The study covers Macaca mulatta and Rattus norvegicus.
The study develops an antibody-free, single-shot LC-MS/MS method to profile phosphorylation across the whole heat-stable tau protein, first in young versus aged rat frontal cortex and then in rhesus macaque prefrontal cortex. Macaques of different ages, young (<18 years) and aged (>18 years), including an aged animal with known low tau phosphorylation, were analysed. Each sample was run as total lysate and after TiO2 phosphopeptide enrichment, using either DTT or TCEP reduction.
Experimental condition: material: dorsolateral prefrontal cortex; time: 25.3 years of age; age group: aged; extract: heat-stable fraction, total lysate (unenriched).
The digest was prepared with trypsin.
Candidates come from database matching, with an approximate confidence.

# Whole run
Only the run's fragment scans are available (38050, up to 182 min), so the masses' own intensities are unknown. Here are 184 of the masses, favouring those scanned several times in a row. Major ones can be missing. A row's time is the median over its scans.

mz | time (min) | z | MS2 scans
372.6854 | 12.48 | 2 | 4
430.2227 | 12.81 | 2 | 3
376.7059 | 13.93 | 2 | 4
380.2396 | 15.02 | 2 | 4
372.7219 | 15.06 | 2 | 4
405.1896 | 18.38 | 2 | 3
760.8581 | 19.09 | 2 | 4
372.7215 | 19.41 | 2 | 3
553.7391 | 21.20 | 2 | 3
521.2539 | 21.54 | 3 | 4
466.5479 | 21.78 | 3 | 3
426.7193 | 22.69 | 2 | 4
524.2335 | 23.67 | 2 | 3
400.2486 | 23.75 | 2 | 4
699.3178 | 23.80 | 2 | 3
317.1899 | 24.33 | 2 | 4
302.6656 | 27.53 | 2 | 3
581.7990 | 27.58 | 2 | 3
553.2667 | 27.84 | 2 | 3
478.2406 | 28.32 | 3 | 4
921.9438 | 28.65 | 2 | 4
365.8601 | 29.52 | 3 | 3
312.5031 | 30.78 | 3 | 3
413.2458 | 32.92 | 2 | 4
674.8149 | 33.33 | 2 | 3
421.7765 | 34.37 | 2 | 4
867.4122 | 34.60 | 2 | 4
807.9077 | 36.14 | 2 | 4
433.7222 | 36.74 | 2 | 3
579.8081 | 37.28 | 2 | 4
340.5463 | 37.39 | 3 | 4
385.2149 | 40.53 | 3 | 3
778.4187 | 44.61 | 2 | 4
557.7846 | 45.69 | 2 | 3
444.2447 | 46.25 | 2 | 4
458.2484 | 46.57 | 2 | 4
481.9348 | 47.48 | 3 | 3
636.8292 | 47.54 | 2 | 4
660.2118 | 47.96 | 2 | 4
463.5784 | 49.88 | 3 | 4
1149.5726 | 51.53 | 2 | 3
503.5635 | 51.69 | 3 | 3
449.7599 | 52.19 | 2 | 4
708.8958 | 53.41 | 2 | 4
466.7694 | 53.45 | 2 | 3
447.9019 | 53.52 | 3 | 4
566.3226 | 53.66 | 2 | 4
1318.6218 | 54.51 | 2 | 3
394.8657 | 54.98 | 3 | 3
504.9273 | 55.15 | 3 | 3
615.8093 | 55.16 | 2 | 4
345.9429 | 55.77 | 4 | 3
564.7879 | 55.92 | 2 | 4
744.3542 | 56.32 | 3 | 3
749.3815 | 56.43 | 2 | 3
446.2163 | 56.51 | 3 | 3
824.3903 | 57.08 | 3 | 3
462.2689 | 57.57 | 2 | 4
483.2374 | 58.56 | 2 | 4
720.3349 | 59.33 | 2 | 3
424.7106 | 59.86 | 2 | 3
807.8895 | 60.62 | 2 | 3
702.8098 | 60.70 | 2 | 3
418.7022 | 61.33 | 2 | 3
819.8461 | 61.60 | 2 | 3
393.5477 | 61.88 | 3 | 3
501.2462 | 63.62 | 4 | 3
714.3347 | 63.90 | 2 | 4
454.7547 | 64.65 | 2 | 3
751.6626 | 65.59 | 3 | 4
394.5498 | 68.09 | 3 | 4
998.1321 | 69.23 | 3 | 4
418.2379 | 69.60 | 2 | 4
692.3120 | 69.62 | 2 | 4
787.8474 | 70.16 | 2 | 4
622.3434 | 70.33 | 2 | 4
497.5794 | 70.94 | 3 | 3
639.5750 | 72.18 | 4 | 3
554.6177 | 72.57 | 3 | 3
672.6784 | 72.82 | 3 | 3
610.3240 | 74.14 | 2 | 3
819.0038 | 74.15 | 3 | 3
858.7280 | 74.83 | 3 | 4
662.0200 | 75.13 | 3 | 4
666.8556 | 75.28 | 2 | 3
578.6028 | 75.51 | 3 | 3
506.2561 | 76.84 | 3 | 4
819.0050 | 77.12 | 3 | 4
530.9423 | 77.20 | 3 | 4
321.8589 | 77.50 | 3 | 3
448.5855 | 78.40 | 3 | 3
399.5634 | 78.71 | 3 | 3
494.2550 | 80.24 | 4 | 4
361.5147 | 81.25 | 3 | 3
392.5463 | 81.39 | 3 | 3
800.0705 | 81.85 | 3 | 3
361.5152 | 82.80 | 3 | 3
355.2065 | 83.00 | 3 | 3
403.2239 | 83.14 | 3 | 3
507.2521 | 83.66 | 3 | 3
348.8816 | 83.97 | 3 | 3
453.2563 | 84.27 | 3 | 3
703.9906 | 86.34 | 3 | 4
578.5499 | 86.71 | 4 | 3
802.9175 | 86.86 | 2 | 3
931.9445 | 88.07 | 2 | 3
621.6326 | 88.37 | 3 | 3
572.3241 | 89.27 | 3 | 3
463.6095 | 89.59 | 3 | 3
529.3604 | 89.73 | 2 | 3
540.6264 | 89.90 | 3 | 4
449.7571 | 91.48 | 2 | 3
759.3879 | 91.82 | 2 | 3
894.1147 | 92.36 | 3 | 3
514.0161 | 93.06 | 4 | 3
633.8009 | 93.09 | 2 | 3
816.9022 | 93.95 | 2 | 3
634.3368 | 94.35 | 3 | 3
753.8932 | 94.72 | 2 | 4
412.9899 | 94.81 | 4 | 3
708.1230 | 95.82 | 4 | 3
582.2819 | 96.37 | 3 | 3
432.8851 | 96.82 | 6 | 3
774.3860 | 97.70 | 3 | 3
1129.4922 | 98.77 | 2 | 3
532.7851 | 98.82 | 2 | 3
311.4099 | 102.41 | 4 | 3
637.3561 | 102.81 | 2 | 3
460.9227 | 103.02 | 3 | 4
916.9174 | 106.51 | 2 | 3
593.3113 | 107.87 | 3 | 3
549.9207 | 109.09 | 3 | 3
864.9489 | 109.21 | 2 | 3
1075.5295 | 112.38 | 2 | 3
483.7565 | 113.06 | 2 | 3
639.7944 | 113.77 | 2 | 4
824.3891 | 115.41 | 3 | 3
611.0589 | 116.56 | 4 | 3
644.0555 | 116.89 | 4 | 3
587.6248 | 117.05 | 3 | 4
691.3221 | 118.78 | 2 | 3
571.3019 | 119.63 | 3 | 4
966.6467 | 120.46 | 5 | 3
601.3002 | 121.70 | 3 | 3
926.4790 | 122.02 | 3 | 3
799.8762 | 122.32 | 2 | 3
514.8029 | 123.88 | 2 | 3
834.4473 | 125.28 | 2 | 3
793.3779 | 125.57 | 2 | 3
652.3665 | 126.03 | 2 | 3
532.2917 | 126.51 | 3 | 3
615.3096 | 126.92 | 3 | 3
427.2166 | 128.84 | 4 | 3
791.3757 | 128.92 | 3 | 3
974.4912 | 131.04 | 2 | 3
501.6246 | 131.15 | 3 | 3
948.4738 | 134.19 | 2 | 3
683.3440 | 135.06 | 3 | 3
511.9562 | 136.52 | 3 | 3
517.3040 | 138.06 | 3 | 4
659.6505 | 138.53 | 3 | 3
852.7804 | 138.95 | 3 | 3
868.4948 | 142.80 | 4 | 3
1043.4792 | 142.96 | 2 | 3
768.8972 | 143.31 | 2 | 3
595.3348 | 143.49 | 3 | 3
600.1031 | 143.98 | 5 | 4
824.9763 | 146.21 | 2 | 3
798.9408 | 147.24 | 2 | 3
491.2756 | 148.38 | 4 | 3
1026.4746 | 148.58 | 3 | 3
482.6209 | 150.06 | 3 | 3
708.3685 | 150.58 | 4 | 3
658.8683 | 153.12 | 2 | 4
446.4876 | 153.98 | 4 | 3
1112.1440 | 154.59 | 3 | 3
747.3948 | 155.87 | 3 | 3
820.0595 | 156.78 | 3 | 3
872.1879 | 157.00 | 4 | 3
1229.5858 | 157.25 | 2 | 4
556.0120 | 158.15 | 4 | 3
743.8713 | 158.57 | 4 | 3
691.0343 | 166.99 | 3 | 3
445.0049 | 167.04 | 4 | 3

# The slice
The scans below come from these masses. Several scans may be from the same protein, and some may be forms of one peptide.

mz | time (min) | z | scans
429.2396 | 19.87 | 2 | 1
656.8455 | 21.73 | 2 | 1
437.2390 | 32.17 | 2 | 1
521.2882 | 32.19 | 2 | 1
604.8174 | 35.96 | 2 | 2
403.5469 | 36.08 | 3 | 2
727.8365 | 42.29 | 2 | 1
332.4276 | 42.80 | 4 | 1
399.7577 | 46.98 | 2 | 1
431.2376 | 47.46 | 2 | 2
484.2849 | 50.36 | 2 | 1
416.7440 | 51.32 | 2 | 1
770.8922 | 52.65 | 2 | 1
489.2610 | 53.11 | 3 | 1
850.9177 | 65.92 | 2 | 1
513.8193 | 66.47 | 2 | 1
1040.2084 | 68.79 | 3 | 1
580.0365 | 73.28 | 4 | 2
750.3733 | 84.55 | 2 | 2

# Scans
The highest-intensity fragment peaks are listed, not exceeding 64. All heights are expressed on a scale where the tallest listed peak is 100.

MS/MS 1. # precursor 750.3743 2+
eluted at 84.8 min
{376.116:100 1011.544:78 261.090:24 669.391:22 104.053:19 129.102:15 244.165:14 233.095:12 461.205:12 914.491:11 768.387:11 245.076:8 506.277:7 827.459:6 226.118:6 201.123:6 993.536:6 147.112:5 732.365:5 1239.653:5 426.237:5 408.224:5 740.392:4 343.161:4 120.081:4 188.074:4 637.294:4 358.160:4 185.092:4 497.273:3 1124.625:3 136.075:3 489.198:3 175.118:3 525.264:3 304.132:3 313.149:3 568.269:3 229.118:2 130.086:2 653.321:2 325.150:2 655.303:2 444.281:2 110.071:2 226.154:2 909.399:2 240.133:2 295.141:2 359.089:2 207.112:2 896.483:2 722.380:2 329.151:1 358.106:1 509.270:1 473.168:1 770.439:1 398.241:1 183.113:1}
Proposed peptides: {"MEDLPSGTPQSLPK": "99%"}
Peak annotations: 104.053 (M immonium) | 129.102 (y1-18) | 130.086 (y1-17) | 147.112 (y1) | 183.113 (internal-SL-18) | 185.092 (internal-PS) | 201.123 (internal-SL) | 226.118 (internal-PQ) | 226.154 (y2-18) | 229.118 (internal-DL) | 233.095 (a2) | 244.165 (y2) | 245.076 (internal-ED) | 261.090 (b2) | 295.141 (internal-PQS-18) | 313.149 (internal-PQS) | 343.161 (internal-PSGT) | 358.106 (b3-18) | 358.160 (internal-EDL) | 376.116 (b3) | 426.237 (internal-PQSL) | 444.281 (y4) | 461.205 (a4) | 489.198 (b4) | 497.273 (y10-18^2) | 506.277 (y10^2) | 568.269 (internal-PSGTPQ) | 669.391 (y6) | 770.439 (y7) | 827.459 (y8) | 896.483 (y9-18) | 914.491 (y9) | 993.536 (y10-18) | 1011.544 (y10) | 1124.625 (y11) | 1239.653 (y12)

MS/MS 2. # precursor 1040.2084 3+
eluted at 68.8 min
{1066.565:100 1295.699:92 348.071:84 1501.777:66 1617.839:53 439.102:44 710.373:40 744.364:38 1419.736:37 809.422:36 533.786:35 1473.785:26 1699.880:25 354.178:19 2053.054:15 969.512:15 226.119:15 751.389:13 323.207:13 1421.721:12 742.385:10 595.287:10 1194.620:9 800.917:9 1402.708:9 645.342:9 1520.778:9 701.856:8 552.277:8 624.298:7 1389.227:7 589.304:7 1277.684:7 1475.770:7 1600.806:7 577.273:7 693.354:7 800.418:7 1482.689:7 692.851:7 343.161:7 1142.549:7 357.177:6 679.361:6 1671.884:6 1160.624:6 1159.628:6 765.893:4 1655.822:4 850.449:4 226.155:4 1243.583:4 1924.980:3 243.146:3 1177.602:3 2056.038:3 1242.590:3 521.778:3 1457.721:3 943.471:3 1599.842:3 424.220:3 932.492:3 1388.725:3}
Proposed peptides: {"GSPTPPGPRPTAGQTVPTPQQPPKPQEQSR": "90%"}
Peak annotations: 226.119 (internal-PQ) | 226.155 (internal-PK) | 323.207 (internal-PPK) | 343.161 (b4) | 354.178 (internal-PQQ) | 424.220 (b9^2) | 533.786 (y9^2) | 552.277 (internal-PTPQQ) | 589.304 (y10-17^2) | 692.851 (b15-18^2) | 693.354 (b15-18^2 13C) | 701.856 (b15^2) | 710.373 (y12^2) | 742.385 (b16-18^2) | 744.364 (y6) | 751.389 (b16^2) | 800.418 (y14-18^2) | 800.917 (y14-17^2) | 809.422 (y14^2) | 850.449 (b18^2) | 969.512 (y8) | 1066.565 (y9) | 1177.602 (y10-17) | 1194.620 (y10) | 1388.725 (y26^2) | 1389.227 (y26^2 13C) | 1402.708 (b15) | 1419.736 (y12) | 1473.785 (a16) | 1501.777 (b16) | 1520.778 (y13) | 1599.842 (y14-18) | 1600.806 (y14-17) | 1617.839 (y14) | 1671.884 (a18) | 1699.880 (b18) | 1924.980 (b20) | 2053.054 (b21) | 2056.038 (y19-18)

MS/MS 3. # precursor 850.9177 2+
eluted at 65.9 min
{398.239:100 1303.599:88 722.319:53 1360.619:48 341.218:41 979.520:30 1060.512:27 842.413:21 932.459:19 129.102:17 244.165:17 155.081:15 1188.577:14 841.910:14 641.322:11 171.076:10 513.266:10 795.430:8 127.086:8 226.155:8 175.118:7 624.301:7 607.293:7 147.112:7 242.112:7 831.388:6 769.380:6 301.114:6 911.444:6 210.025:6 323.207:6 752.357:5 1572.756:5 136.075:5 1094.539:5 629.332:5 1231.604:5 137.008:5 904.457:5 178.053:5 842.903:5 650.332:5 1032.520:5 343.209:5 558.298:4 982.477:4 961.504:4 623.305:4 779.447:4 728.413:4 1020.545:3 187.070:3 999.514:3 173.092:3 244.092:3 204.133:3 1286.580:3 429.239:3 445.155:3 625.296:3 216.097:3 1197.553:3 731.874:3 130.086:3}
Proposed peptides: {"[-17.0265]-QQGPGRDPLQQDGPPK": "99%"}
Peak annotations: 127.086 (internal-GP-28) | 129.102 (y1-18) | 130.086 (y1-17) | 147.112 (y1) | 155.081 (internal-GP) | 216.097 (internal-QD-28) | 226.155 (y2-18) | 244.092 (internal-QD) | 244.165 (y2) | 301.114 (internal-QDG) | 323.207 (y3-18) | 341.218 (y3) | 398.239 (y4) | 513.266 (y5) | 607.293 (b6) | 624.301 (y6-17) | 641.322 (y6) | 722.319 (b7) | 752.357 (y7-17) | 769.380 (y7) | 841.910 (precursor-18^2) | 842.413 (precursor-18^2 13C) | 904.457 (a9) | 932.459 (b9) | 961.504 (y9-18) | 979.520 (y9) | 1032.520 (a10) | 1060.512 (b10) | 1094.539 (y10) | 1188.577 (b11) | 1286.580 (b12-17) | 1303.599 (b12) | 1360.619 (b13)

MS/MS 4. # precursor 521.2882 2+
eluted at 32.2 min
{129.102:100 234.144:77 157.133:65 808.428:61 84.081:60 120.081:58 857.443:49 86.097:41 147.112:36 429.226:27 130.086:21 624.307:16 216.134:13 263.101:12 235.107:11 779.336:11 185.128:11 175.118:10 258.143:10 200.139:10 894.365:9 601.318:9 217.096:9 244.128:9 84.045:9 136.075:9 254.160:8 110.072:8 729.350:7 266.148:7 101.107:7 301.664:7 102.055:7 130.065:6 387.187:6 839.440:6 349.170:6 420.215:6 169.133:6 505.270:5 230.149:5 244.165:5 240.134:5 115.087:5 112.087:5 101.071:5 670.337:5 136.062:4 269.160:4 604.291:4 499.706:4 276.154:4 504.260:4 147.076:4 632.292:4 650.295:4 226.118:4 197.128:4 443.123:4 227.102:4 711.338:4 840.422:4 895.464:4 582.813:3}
Proposed peptides: {"AIPRPASDSK": "99%"}
Peak annotations: 84.081 (K-17 immonium) | 86.097 (L/I immonium) | 101.107 (K immonium) | 112.087 (R-17 immonium) | 129.102 (y1-18) | 130.086 (y1-17) | 147.112 (y1) | 157.133 (a2) | 185.128 (b2) | 216.134 (y2-18) | 234.144 (y2) | 254.160 (internal-PR) | 349.170 (y3) | 429.226 (y8^2) | 604.291 (y6) | 624.307 (internal-PRPASD) | 808.428 (b8) | 839.440 (y8-18) | 840.422 (y8-17) | 857.443 (y8) | 895.464 (b9)

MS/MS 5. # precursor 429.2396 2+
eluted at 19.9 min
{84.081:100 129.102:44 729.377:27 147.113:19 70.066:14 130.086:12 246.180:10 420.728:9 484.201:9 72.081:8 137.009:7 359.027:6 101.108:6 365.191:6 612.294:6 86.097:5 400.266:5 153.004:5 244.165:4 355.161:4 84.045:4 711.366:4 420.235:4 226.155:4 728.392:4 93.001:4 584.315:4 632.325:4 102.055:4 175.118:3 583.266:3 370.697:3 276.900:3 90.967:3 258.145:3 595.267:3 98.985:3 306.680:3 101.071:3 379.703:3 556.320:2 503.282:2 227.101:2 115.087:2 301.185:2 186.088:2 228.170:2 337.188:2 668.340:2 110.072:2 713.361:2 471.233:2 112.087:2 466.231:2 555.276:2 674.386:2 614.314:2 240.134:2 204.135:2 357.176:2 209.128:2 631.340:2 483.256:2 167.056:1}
Proposed peptides: {"KPEQEVK": "99%"}
Peak annotations: 70.066 (P immonium) | 72.081 (V immonium) | 84.045 (E-18 immonium) | 84.081 (K-17 immonium) | 101.071 (Q immonium) | 101.108 (a1) | 102.055 (E immonium) | 129.102 (y1-18) | 130.086 (y1-17) | 147.113 (y1) | 209.128 (b2-17) | 226.155 (b2) | 228.170 (y2-18) | 246.180 (y2) | 337.188 (b3-18) | 355.161 (internal-PEQ) | 357.176 (internal-QEV) | 365.191 (y6^2) | 420.235 (precursor-18^2) | 420.728 (precursor-17^2) | 466.231 (b4-17) | 483.256 (b4) | 484.201 (internal-PEQE) | 503.282 (y4) | 595.267 (b5-17) | 612.294 (b5) | 614.314 (y5-18) | 632.325 (y5) | 711.366 (b6) | 729.377 (y6)

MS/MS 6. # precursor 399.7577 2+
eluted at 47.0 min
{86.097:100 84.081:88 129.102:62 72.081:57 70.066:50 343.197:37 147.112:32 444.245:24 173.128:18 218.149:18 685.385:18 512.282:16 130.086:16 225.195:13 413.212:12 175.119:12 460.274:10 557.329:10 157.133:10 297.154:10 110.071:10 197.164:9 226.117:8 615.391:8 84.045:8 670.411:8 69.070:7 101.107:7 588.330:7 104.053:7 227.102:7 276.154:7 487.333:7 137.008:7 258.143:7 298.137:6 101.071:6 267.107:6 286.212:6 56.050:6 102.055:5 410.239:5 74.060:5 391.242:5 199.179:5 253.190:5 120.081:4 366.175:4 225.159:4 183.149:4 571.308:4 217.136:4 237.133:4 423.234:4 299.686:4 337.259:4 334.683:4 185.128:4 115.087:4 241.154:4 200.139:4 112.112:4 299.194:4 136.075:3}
Proposed peptides: {"KLLPEAK": "99%"}
Peak annotations: 70.066 (P immonium) | 84.045 (E-18 immonium) | 84.081 (K-17 immonium) | 86.097 (L/I immonium) | 101.107 (a1) | 102.055 (E immonium) | 129.102 (y1-18) | 130.086 (y1-17) | 147.112 (y1) | 200.139 (y2-18) | 218.149 (y2) | 225.159 (b2-17) | 298.137 (internal-PEA) | 337.259 (b3-18) | 391.242 (precursor-17^2) | 444.245 (y4) | 557.329 (y5) | 670.411 (y6)

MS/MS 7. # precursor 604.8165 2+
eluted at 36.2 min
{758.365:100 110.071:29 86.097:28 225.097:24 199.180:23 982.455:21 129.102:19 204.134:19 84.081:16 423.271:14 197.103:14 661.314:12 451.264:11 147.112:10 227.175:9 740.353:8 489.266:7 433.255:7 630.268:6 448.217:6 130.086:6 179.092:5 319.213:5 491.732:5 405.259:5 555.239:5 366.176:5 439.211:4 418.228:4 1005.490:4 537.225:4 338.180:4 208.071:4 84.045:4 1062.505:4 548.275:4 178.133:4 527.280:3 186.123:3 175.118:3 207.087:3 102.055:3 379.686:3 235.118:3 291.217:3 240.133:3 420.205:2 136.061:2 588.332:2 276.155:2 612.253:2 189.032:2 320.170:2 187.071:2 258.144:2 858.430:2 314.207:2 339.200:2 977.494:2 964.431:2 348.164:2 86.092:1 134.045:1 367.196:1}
Proposed peptides: {"IISHPGPSSEGK": "99%"}
Peak annotations: 84.045 (E-18 immonium) | 84.081 (K-17 immonium) | 86.097 (L/I immonium) | 102.055 (E immonium) | 110.071 (H immonium) | 129.102 (y1-18) | 130.086 (y1-17) | 147.112 (y1) | 186.123 (y2-18) | 187.071 (internal-EG) | 197.103 (internal-SH-28) | 199.180 (a2) | 204.134 (y2) | 207.087 (internal-SH-18) | 225.097 (internal-SH) | 227.175 (b2) | 235.118 (internal-HP) | 314.207 (b3) | 320.170 (internal-ISH-18) | 338.180 (internal-ISH) | 379.686 (y8^2) | 420.205 (y4) | 423.271 (a4) | 433.255 (b4-18) | 439.211 (y9-18^2) | 448.217 (y9^2) | 451.264 (b4) | 491.732 (y10^2) | 548.275 (y11^2) | 555.239 (internal-PGPSSE) | 661.314 (y7) | 740.353 (y8-18) | 758.365 (y8) | 964.431 (y10-18) | 982.455 (y10) | 1005.490 (b10) | 1062.505 (b11)

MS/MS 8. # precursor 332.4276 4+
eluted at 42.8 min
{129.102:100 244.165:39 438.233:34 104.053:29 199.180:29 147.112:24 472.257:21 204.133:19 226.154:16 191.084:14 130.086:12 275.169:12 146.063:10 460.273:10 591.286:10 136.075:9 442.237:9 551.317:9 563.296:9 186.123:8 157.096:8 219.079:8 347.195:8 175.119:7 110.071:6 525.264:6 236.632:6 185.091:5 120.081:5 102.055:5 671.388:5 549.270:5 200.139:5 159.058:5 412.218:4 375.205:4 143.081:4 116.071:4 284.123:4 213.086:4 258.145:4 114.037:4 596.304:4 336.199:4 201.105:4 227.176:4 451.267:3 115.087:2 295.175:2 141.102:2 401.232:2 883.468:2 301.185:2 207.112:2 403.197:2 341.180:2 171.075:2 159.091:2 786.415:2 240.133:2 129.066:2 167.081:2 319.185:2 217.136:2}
Proposed peptides: {"MSPKPDAKPMPK": "99%"}
Peak annotations: 104.053 (M immonium) | 129.102 (y1-18) | 130.086 (y1-17) | 147.112 (y1) | 191.084 (a2) | 219.079 (b2) | 226.154 (y2-18) | 236.632 (y4^2) | 244.165 (y2) | 284.123 (internal-PDA) | 336.199 (y6^2) | 341.180 (internal-KPD) | 375.205 (y3) | 412.218 (internal-KPDA) | 438.233 (internal-PKPD) | 442.237 (y8^2) | 472.257 (y4) | 671.388 (y6) | 786.415 (y7) | 883.468 (y8)

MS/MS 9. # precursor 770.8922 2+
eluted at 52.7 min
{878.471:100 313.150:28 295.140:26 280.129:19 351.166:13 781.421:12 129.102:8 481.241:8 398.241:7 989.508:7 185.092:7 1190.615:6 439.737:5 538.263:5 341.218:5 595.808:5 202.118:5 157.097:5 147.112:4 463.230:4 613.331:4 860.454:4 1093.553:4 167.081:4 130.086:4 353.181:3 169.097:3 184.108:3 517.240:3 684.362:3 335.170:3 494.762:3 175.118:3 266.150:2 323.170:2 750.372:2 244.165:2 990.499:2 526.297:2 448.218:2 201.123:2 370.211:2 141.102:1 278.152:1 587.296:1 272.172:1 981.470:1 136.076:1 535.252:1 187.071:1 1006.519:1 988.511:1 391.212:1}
Proposed peptides: {"[-17.0265]-QAPAPSQPPASQGPPK": "99%"}
Peak annotations: 129.102 (y1-18) | 130.086 (y1-17) | 141.102 (internal-AP-28) | 147.112 (y1) | 157.097 (internal-PS-28) | 167.081 (internal-PS-18) | 169.097 (internal-AP) | 185.092 (internal-PS) | 244.165 (y2) | 266.150 (internal-PAP) | 280.129 (b3) | 295.140 (internal-PSQ-18) | 313.150 (internal-PSQ) | 323.170 (a4) | 341.218 (y3) | 351.166 (b4) | 353.181 (internal-PAPS) | 391.212 (y8^2) | 398.241 (y4) | 439.737 (y9^2) | 448.218 (b5) | 481.241 (internal-PAPSQ) | 494.762 (y10-18^2) | 517.240 (b6-18) | 526.297 (y5) | 535.252 (b6) | 538.263 (internal-PPASQG) | 587.296 (y12-17^2) | 595.808 (y12^2) | 613.331 (y6) | 684.362 (y7) | 781.421 (y8) | 860.454 (y9-18) | 878.471 (y9) | 988.511 (y10-18) | 989.508 (y10-17) | 1006.519 (y10) | 1093.553 (y11) | 1190.615 (y12)

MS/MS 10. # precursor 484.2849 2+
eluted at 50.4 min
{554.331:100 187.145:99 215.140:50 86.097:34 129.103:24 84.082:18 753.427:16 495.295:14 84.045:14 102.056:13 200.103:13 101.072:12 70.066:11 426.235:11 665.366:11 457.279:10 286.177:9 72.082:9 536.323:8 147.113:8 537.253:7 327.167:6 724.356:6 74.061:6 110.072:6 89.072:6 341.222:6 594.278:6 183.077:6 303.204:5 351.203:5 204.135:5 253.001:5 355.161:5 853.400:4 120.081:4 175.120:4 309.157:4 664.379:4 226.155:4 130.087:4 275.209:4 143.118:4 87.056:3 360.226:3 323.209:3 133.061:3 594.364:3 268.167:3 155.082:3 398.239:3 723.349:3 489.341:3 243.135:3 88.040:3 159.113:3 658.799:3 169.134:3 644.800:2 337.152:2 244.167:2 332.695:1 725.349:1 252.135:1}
Proposed peptides: {"TLAQPPGVGK": "90%"}
Peak annotations: 70.066 (P immonium) | 72.082 (V immonium) | 74.061 (a1) | 84.045 (Q-17 immonium) | 84.082 (K-17 immonium) | 86.097 (L/I immonium) | 101.072 (Q immonium) | 129.103 (y1-18) | 130.087 (y1-17) | 147.113 (y1) | 155.082 (internal-PG) | 187.145 (a2) | 200.103 (internal-AQ) | 204.135 (y2) | 215.140 (b2) | 252.135 (internal-PPG) | 268.167 (b3-18) | 286.177 (b3) | 303.204 (y3) | 351.203 (internal-PPGV) | 360.226 (y4) | 457.279 (y5) | 554.331 (y6) | 665.366 (b7) | 753.427 (y8)

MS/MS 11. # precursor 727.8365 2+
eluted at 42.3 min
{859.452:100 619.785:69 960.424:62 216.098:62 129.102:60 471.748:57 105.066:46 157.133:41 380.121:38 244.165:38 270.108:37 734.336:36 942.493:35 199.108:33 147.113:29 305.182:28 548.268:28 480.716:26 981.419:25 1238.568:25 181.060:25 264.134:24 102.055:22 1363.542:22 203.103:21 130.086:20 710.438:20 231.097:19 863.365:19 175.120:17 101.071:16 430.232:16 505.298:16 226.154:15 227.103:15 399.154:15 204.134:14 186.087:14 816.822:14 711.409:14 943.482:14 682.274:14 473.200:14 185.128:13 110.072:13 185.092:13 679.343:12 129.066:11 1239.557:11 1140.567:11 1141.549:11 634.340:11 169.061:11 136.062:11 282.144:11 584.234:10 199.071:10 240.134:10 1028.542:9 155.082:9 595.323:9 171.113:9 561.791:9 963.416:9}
Proposed peptides: {"SQPTT[+79.9663]PQETVTGK as its M+1 isotope": "90%"}
Peak annotations: 101.071 (Q immonium) | 102.055 (E immonium) | 129.102 (y1-18) | 130.086 (y1-17) | 147.113 (y1) | 199.071 (b2-17) | 204.134 (y2) | 216.098 (b2) | 305.182 (y3) | 380.121 (internal-PTT[+79.9663]) | 430.232 (y8^2) | 471.748 (y9-98^2) | 505.298 (y5) | 619.785 (y11^2) | 634.340 (y6) | 859.452 (y8) | 942.493 (y9-98) | 1238.568 (y11)

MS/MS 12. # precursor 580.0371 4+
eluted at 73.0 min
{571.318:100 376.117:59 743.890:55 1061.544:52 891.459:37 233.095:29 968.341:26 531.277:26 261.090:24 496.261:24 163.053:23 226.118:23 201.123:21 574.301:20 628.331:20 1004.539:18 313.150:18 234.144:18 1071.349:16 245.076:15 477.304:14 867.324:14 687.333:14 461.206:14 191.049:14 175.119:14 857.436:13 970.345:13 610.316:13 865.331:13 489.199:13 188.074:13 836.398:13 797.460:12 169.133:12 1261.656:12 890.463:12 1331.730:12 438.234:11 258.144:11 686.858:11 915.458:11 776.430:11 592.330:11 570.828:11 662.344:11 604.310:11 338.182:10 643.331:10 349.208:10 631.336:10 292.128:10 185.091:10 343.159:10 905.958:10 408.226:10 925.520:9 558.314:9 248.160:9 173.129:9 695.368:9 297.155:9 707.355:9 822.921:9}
Against scan 1, the neutral mass is about 817.39 Da heavier. Recurring here: that scan's b2, b3 and b4. Moved by the same mass: scan 1's y2 to 1061.544 (y9 here), y4 to 1261.656 (y11 here).
Proposed peptides: {"MEDLPSGTPQSLPKEDDKTTK": "99%"}
Peak annotations: 233.095 (a2) | 248.160 (y2) | 261.090 (b2) | 313.150 (internal-PQS) | 343.159 (internal-PSGT) | 349.208 (y3) | 376.117 (b3) | 461.206 (a4) | 477.304 (y4) | 489.199 (b4) | 496.261 (y13^3) | 531.277 (y9^2) | 592.330 (y5) | 610.316 (y17^3) | 631.336 (y11^2) | 686.858 (y12-17^2) | 695.368 (y12^2) | 707.355 (y6) | 743.890 (y13^2) | 822.921 (y15^2) | 836.398 (y7) | 857.436 (y16-18^2) | 905.958 (y17-18^2) | 1061.544 (y9) | 1261.656 (y11)

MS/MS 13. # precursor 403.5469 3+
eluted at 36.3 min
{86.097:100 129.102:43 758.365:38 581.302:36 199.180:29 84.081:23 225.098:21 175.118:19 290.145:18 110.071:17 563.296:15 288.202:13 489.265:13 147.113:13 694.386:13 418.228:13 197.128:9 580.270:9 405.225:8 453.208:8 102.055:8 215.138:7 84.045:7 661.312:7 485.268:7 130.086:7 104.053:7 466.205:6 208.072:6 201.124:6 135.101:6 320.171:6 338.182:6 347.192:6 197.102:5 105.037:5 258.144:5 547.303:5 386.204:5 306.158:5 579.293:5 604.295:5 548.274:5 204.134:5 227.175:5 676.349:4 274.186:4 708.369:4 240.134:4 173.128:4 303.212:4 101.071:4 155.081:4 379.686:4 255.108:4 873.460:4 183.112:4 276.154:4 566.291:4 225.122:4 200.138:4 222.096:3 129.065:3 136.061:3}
Same neutral mass as scan 7, at another charge and at about the same time. The peaks in common include that scan's b2, y1, y2, y7, y8, y8^2 and y11^2.
Proposed peptides: {"IISHPGPSSEGK": "99%"}
Peak annotations: 84.045 (E-18 immonium) | 84.081 (K-17 immonium) | 86.097 (L/I immonium) | 102.055 (E immonium) | 110.071 (H immonium) | 129.102 (y1-18) | 130.086 (y1-17) | 147.113 (y1) | 199.180 (a2) | 204.134 (y2) | 227.175 (b2) | 320.171 (internal-ISH-18) | 338.182 (internal-ISH) | 379.686 (y8^2) | 548.274 (y11^2) | 604.295 (y6) | 661.312 (y7) | 758.365 (y8)

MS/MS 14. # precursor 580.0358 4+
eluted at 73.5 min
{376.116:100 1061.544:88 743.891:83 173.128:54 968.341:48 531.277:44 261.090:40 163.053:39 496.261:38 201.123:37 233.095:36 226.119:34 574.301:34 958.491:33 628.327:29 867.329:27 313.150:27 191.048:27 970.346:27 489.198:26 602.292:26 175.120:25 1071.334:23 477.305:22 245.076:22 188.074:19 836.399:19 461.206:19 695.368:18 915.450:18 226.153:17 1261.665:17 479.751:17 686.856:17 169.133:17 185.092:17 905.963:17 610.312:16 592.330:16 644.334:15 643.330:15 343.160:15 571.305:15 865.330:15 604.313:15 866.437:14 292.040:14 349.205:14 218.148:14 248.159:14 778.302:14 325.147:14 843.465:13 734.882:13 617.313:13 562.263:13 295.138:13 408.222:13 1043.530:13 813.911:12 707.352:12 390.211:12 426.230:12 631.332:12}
Same precursor as scan 12. Shared peaks include scan 12's y9, y9^2, y11, y11^2, y12^2, y13^2, y13^3 and y17^3.
Proposed peptides: {"MEDLPSGTPQSLPKEDDKTTK": "99%"}
Peak annotations: 173.128 (internal-SL-28) | 185.092 (internal-PS) | 201.123 (internal-SL) | 226.119 (internal-PQ) | 226.153 (internal-PK) | 233.095 (a2) | 245.076 (internal-ED) | 248.159 (y2) | 261.090 (b2) | 295.138 (internal-PQS-18) | 313.150 (internal-PQS) | 343.160 (internal-PSGT) | 349.205 (y3) | 376.116 (b3) | 426.230 (internal-PQSL) | 461.206 (a4) | 477.305 (y4) | 489.198 (b4) | 496.261 (y13^3) | 531.277 (y9^2) | 592.330 (y5) | 610.312 (y17^3) | 631.332 (y11^2) | 686.856 (y12-17^2) | 695.368 (y12^2) | 707.352 (y6) | 734.882 (y13-18^2) | 743.891 (y13^2) | 813.911 (y15-18^2) | 836.399 (y7) | 866.437 (y16^2) | 905.963 (y17-18^2) | 1043.530 (y9-18) | 1061.544 (y9) | 1261.665 (y11)

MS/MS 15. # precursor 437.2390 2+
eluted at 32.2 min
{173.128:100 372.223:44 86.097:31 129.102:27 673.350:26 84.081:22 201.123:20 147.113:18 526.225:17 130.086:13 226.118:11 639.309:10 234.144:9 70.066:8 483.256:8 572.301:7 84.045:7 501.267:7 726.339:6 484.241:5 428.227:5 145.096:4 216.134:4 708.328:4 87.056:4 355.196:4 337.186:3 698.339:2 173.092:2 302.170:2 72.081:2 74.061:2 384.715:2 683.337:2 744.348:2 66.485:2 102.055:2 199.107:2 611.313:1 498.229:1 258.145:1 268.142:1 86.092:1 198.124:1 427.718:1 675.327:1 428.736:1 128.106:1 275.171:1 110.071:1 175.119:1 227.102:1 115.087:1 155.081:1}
Proposed peptides: {"SLTAEPQK": "99%"}
Peak annotations: 70.066 (P immonium) | 74.061 (T immonium) | 84.045 (E-18 immonium) | 84.081 (K-17 immonium) | 86.097 (L/I immonium) | 102.055 (E immonium) | 129.102 (y1-18) | 130.086 (y1-17) | 145.096 (internal-TA-28) | 147.113 (y1) | 155.081 (internal-TA-18) | 173.092 (internal-TA) | 173.128 (a2) | 198.124 (internal-PQ-28) | 199.107 (internal-EP-28) | 201.123 (b2) | 226.118 (internal-PQ) | 227.102 (internal-EP) | 258.145 (y2-17) | 275.171 (y2) | 302.170 (b3) | 355.196 (b4-18) | 372.223 (y3) | 384.715 (y7-18^2) | 428.227 (precursor-18^2) | 483.256 (y4-18) | 484.241 (b5-18) | 501.267 (y4) | 572.301 (y5) | 673.350 (y6)

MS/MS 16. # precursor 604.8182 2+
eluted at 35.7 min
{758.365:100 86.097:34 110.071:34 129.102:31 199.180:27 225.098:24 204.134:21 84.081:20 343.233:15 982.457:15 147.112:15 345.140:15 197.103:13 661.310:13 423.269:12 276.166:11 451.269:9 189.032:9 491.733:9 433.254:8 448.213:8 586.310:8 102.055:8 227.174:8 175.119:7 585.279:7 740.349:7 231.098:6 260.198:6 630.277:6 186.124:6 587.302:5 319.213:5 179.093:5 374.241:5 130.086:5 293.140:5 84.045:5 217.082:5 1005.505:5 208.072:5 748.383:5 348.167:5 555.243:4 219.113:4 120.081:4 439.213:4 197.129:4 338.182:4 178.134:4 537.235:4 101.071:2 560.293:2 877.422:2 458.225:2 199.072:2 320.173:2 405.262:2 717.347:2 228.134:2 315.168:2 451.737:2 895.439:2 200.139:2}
The same neutral mass as scan 13, at another charge. Recurring here: that scan's b2, y1, y2, y7 and y8.
Proposed peptides: {"IISHPGPSSEGK": "99%"}
Peak annotations: 84.045 (E-18 immonium) | 84.081 (K-17 immonium) | 86.097 (L/I immonium) | 102.055 (E immonium) | 110.071 (H immonium) | 129.102 (y1-18) | 130.086 (y1-17) | 147.112 (y1) | 186.124 (y2-18) | 197.103 (internal-SH-28) | 199.072 (internal-SE-18) | 199.180 (a2) | 204.134 (y2) | 217.082 (internal-SE) | 225.098 (internal-SH) | 227.174 (b2) | 315.168 (y3-18) | 320.173 (internal-ISH-18) | 338.182 (internal-ISH) | 423.269 (a4) | 433.254 (b4-18) | 439.213 (y9-18^2) | 448.213 (y9^2) | 451.269 (b4) | 491.733 (y10^2) | 555.243 (internal-PGPSSE) | 661.310 (y7) | 740.349 (y8-18) | 758.365 (y8) | 877.422 (y9-18) | 895.439 (y9) | 982.457 (y10) | 1005.505 (b10)

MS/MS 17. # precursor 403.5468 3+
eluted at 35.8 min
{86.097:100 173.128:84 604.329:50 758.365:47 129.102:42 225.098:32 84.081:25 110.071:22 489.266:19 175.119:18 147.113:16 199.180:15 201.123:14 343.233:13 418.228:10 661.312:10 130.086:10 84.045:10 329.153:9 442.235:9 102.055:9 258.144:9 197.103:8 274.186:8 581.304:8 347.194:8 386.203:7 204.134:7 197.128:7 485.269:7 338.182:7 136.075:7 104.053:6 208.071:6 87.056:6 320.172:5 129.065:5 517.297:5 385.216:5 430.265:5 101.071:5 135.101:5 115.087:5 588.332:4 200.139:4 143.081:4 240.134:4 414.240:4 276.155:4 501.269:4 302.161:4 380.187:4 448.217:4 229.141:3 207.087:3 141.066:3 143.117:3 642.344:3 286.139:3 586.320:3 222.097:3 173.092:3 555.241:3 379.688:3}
Same neutral mass as scan 7, at another charge and at about the same time. Shared peaks include that scan's y1, y2, y7, y8, y8^2 and y9^2.
Proposed peptides: {"IISHPGPSSEGK": "90%"}
Peak annotations: 84.045 (E-18 immonium) | 84.081 (K-17 immonium) | 86.097 (L/I immonium) | 102.055 (E immonium) | 110.071 (H immonium) | 129.102 (y1-18) | 130.086 (y1-17) | 147.113 (y1) | 199.180 (a2) | 204.134 (y2) | 320.172 (internal-ISH-18) | 338.182 (internal-ISH) | 379.688 (y8^2) | 448.217 (y9^2) | 555.241 (internal-PGPSSE) | 661.312 (y7) | 758.365 (y8)
Probable co-eluting peptide: SLSSSPVK/2 at m/z 402.73, with 201.123 (b2) | 343.233 (y3) | 430.265 (y4) | 517.297 (y5) | 604.329 (y6)

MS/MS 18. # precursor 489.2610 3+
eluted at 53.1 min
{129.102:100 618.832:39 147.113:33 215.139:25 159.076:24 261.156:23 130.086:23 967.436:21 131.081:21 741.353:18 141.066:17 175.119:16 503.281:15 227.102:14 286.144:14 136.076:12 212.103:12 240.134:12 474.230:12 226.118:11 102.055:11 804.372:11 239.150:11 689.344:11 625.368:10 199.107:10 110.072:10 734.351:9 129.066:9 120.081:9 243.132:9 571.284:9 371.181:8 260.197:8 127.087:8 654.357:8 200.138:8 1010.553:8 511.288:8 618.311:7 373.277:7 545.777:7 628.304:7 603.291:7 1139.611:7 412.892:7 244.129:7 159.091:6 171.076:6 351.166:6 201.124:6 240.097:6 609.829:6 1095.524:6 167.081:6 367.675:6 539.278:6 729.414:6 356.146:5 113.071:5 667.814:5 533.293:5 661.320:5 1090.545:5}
Proposed peptides: {"ASAPEEQKHDLLK": "99%"}
Peak annotations: 102.055 (E immonium) | 110.072 (H immonium) | 129.102 (y1-18) | 130.086 (y1-17) | 131.081 (a2) | 141.066 (b2-18) | 147.113 (y1) | 159.076 (b2) | 212.103 (b3-18) | 260.197 (y2) | 356.146 (internal-PEE) | 373.277 (y3) | 412.892 (y10^3) | 609.829 (y10-18^2) | 618.832 (y10^2) | 625.368 (y5) | 654.357 (y11^2) | 689.344 (y12-17^2) | 1010.553 (y8) | 1139.611 (y9)
Probable co-eluting peptide: IEQKYDADLENK/3 at m/z 489.24, with 243.132 (b2) | 261.156 (y2) | 503.281 (y4) | 618.311 (y5) | 804.372 (y7) | 967.436 (y8) | 1095.524 (y9)

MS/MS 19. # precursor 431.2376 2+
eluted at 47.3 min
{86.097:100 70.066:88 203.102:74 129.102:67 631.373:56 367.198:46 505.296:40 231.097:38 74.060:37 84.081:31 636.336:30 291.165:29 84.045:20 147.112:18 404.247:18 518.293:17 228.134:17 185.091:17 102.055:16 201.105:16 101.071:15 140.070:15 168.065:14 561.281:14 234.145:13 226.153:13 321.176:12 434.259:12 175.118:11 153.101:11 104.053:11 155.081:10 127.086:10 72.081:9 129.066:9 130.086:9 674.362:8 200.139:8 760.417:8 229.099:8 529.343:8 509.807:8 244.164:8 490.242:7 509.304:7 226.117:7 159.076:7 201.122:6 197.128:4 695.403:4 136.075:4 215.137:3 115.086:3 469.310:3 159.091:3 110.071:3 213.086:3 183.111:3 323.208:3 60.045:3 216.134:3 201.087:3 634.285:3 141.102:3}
Proposed peptides: {"TELNIGSK": "99%"}
Peak annotations: 60.045 (S immonium) | 74.060 (a1) | 84.045 (E-18 immonium) | 84.081 (K-17 immonium) | 86.097 (L/I immonium) | 102.055 (E immonium) | 129.102 (y1-18) | 130.086 (y1-17) | 147.112 (y1) | 203.102 (a2) | 213.086 (b2-18) | 216.134 (y2-18) | 231.097 (b2) | 234.145 (y2) | 291.165 (y3) | 404.247 (y4) | 518.293 (y5) | 631.373 (y6) | 760.417 (y7)
Probable co-eluting peptide: AGPMALSSK/2 at m/z 431.23, with 129.066 (b2) | 226.117 (b3) | 321.176 (y3) | 434.259 (y4) | 505.296 (y5) | 636.336 (y6)

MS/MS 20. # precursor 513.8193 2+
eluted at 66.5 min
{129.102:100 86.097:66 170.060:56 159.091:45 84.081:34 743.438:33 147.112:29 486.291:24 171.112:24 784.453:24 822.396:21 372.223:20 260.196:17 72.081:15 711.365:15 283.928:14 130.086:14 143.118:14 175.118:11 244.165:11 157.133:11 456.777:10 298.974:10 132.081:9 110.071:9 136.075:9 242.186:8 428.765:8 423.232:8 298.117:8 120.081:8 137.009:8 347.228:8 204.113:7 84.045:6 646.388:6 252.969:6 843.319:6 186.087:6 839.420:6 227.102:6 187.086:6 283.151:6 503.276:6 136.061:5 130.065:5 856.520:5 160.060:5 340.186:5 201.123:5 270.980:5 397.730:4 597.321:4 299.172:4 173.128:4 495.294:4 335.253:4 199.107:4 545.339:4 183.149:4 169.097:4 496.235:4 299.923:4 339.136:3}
Proposed peptides: {"AVLPTKLER": "98%"}
Peak annotations: 72.081 (V immonium) | 84.045 (E-18 immonium) | 84.081 (K-17 immonium) | 86.097 (L/I immonium) | 143.118 (a2) | 171.112 (b2) | 175.118 (y1) | 372.223 (y6^2) | 428.765 (y7^2) | 545.339 (y4) | 646.388 (y5) | 743.438 (y6) | 856.520 (y7)

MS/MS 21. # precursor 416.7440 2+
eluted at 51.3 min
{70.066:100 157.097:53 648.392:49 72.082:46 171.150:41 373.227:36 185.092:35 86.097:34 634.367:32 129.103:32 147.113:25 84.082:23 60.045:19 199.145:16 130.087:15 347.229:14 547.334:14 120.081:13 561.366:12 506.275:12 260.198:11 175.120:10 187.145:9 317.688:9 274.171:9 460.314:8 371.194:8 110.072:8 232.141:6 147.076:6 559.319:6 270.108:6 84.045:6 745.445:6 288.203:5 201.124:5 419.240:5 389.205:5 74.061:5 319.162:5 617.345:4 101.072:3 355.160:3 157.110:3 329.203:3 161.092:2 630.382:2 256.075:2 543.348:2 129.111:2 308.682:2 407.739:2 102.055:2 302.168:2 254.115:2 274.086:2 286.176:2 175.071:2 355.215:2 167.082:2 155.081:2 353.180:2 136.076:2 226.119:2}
Proposed peptides: {"SPSTISLK": "95%"}
Peak annotations: 60.045 (a1) | 70.066 (P immonium) | 74.061 (T immonium) | 84.082 (K-17 immonium) | 86.097 (L/I immonium) | 129.103 (y1-18) | 130.087 (y1-17) | 147.113 (y1) | 157.097 (a2) | 167.082 (b2-18) | 185.092 (b2) | 201.124 (internal-IS) | 254.115 (b3-18) | 260.198 (y2) | 347.229 (y3) | 355.160 (b4-18) | 373.227 (y7^2) | 389.205 (internal-STIS) | 407.739 (precursor-18^2) | 460.314 (y4) | 543.348 (y5-18) | 561.366 (y5) | 630.382 (y6-18) | 648.392 (y6) | 745.445 (y7)

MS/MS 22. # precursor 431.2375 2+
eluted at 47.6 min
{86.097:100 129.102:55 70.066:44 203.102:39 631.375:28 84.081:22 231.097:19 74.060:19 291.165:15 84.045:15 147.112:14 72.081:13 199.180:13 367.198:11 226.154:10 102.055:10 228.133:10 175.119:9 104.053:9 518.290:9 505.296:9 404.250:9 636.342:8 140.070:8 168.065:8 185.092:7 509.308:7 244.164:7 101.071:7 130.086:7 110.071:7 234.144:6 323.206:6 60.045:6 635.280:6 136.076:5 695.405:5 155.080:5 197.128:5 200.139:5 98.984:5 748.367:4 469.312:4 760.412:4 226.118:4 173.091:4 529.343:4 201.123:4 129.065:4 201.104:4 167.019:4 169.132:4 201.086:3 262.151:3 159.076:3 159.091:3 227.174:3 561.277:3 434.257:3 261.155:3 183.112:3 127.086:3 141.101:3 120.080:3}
Same precursor as scan 19 and at about the same time. The peaks in common include scan 19's b2, y1, y2, y3, y4, y5, y6 and y7.
Proposed peptides: {"TELNIGSK": "99%"}
Peak annotations: 60.045 (S immonium) | 74.060 (a1) | 84.045 (E-18 immonium) | 84.081 (K-17 immonium) | 86.097 (L/I immonium) | 102.055 (E immonium) | 129.102 (y1-18) | 130.086 (y1-17) | 147.112 (y1) | 203.102 (a2) | 231.097 (b2) | 234.144 (y2) | 291.165 (y3) | 404.250 (y4) | 518.290 (y5) | 631.375 (y6) | 760.412 (y7)

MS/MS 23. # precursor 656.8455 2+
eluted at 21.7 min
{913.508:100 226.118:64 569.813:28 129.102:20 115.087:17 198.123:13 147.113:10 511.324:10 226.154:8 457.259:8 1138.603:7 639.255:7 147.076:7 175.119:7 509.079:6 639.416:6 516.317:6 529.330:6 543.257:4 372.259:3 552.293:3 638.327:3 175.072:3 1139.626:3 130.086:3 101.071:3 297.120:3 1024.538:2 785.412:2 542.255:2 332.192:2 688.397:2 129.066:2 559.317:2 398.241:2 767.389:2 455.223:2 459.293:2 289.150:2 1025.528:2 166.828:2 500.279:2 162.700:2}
Proposed peptides: {"SSPQPQQTSPKK": "99%"}
Peak annotations: 101.071 (Q immonium) | 129.102 (y1-18) | 130.086 (y1-17) | 147.076 (a2) | 147.113 (y1) | 175.072 (b2) | 198.123 (internal-PQ-28) | 226.118 (internal-PQ) | 226.154 (internal-PK) | 372.259 (y3) | 455.223 (internal-PQQT) | 457.259 (y8^2) | 459.293 (y4) | 542.255 (internal-PQQTS) | 569.813 (y10^2) | 688.397 (y6) | 913.508 (y8) | 1024.538 (y9-17)

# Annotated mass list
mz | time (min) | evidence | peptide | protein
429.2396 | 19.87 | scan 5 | KPEQEVK | PCLO
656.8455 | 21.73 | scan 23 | SSPQPQQTSPKK | PCLO
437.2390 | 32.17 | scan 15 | SLTAEPQK | PCLO
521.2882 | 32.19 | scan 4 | AIPRPASDSK | PCLO
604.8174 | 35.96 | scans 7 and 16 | IISHPGPSSEGK | PCLO
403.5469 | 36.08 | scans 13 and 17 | IISHPGPSSEGK | PCLO
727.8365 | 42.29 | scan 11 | SQPTT[+79.9663]PQETVTGK as its M+1 isotope | PCLO
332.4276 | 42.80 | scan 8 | MSPKPDAKPMPK | PCLO
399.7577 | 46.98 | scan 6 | KLLPEAK | PCLO
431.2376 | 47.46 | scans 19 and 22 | TELNIGSK | PCLO
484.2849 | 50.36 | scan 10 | TLAQPPGVGK | PCLO
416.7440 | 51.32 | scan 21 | SPSTISLK | PCLO
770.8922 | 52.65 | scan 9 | [-17.0265]-QAPAPSQPPASQGPPK | PCLO
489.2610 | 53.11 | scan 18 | ASAPEEQKHDLLK | PCLO
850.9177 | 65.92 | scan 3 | [-17.0265]-QQGPGRDPLQQDGPPK | PCLO
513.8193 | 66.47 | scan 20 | AVLPTKLER | PCLO
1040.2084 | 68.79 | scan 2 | GSPTPPGPRPTAGQTVPTPQQPPKPQEQSR | PCLO
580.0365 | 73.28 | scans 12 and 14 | MEDLPSGTPQSLPKEDDKTTK | PCLO
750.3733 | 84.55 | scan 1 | MEDLPSGTPQSLPK | PCLO

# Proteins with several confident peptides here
- Scans 1, 2, 3, 4, 5, 6, 7, 8, 9, 10, 11, 12, 13, 14, 15, 16, 17, 18, 19, 20, 21, 22 and 23: 18 peptides of Protein piccolo (PCLO, F7HKA9). These scans cover residues 129-136, 222-237, 390-399, 655-666, 798-819, 840-881, 896-908, 944-959, 1013-1029, 1042-1049, 1137-1143, 1225-1244 and 1273-1293 of its 5181 residues.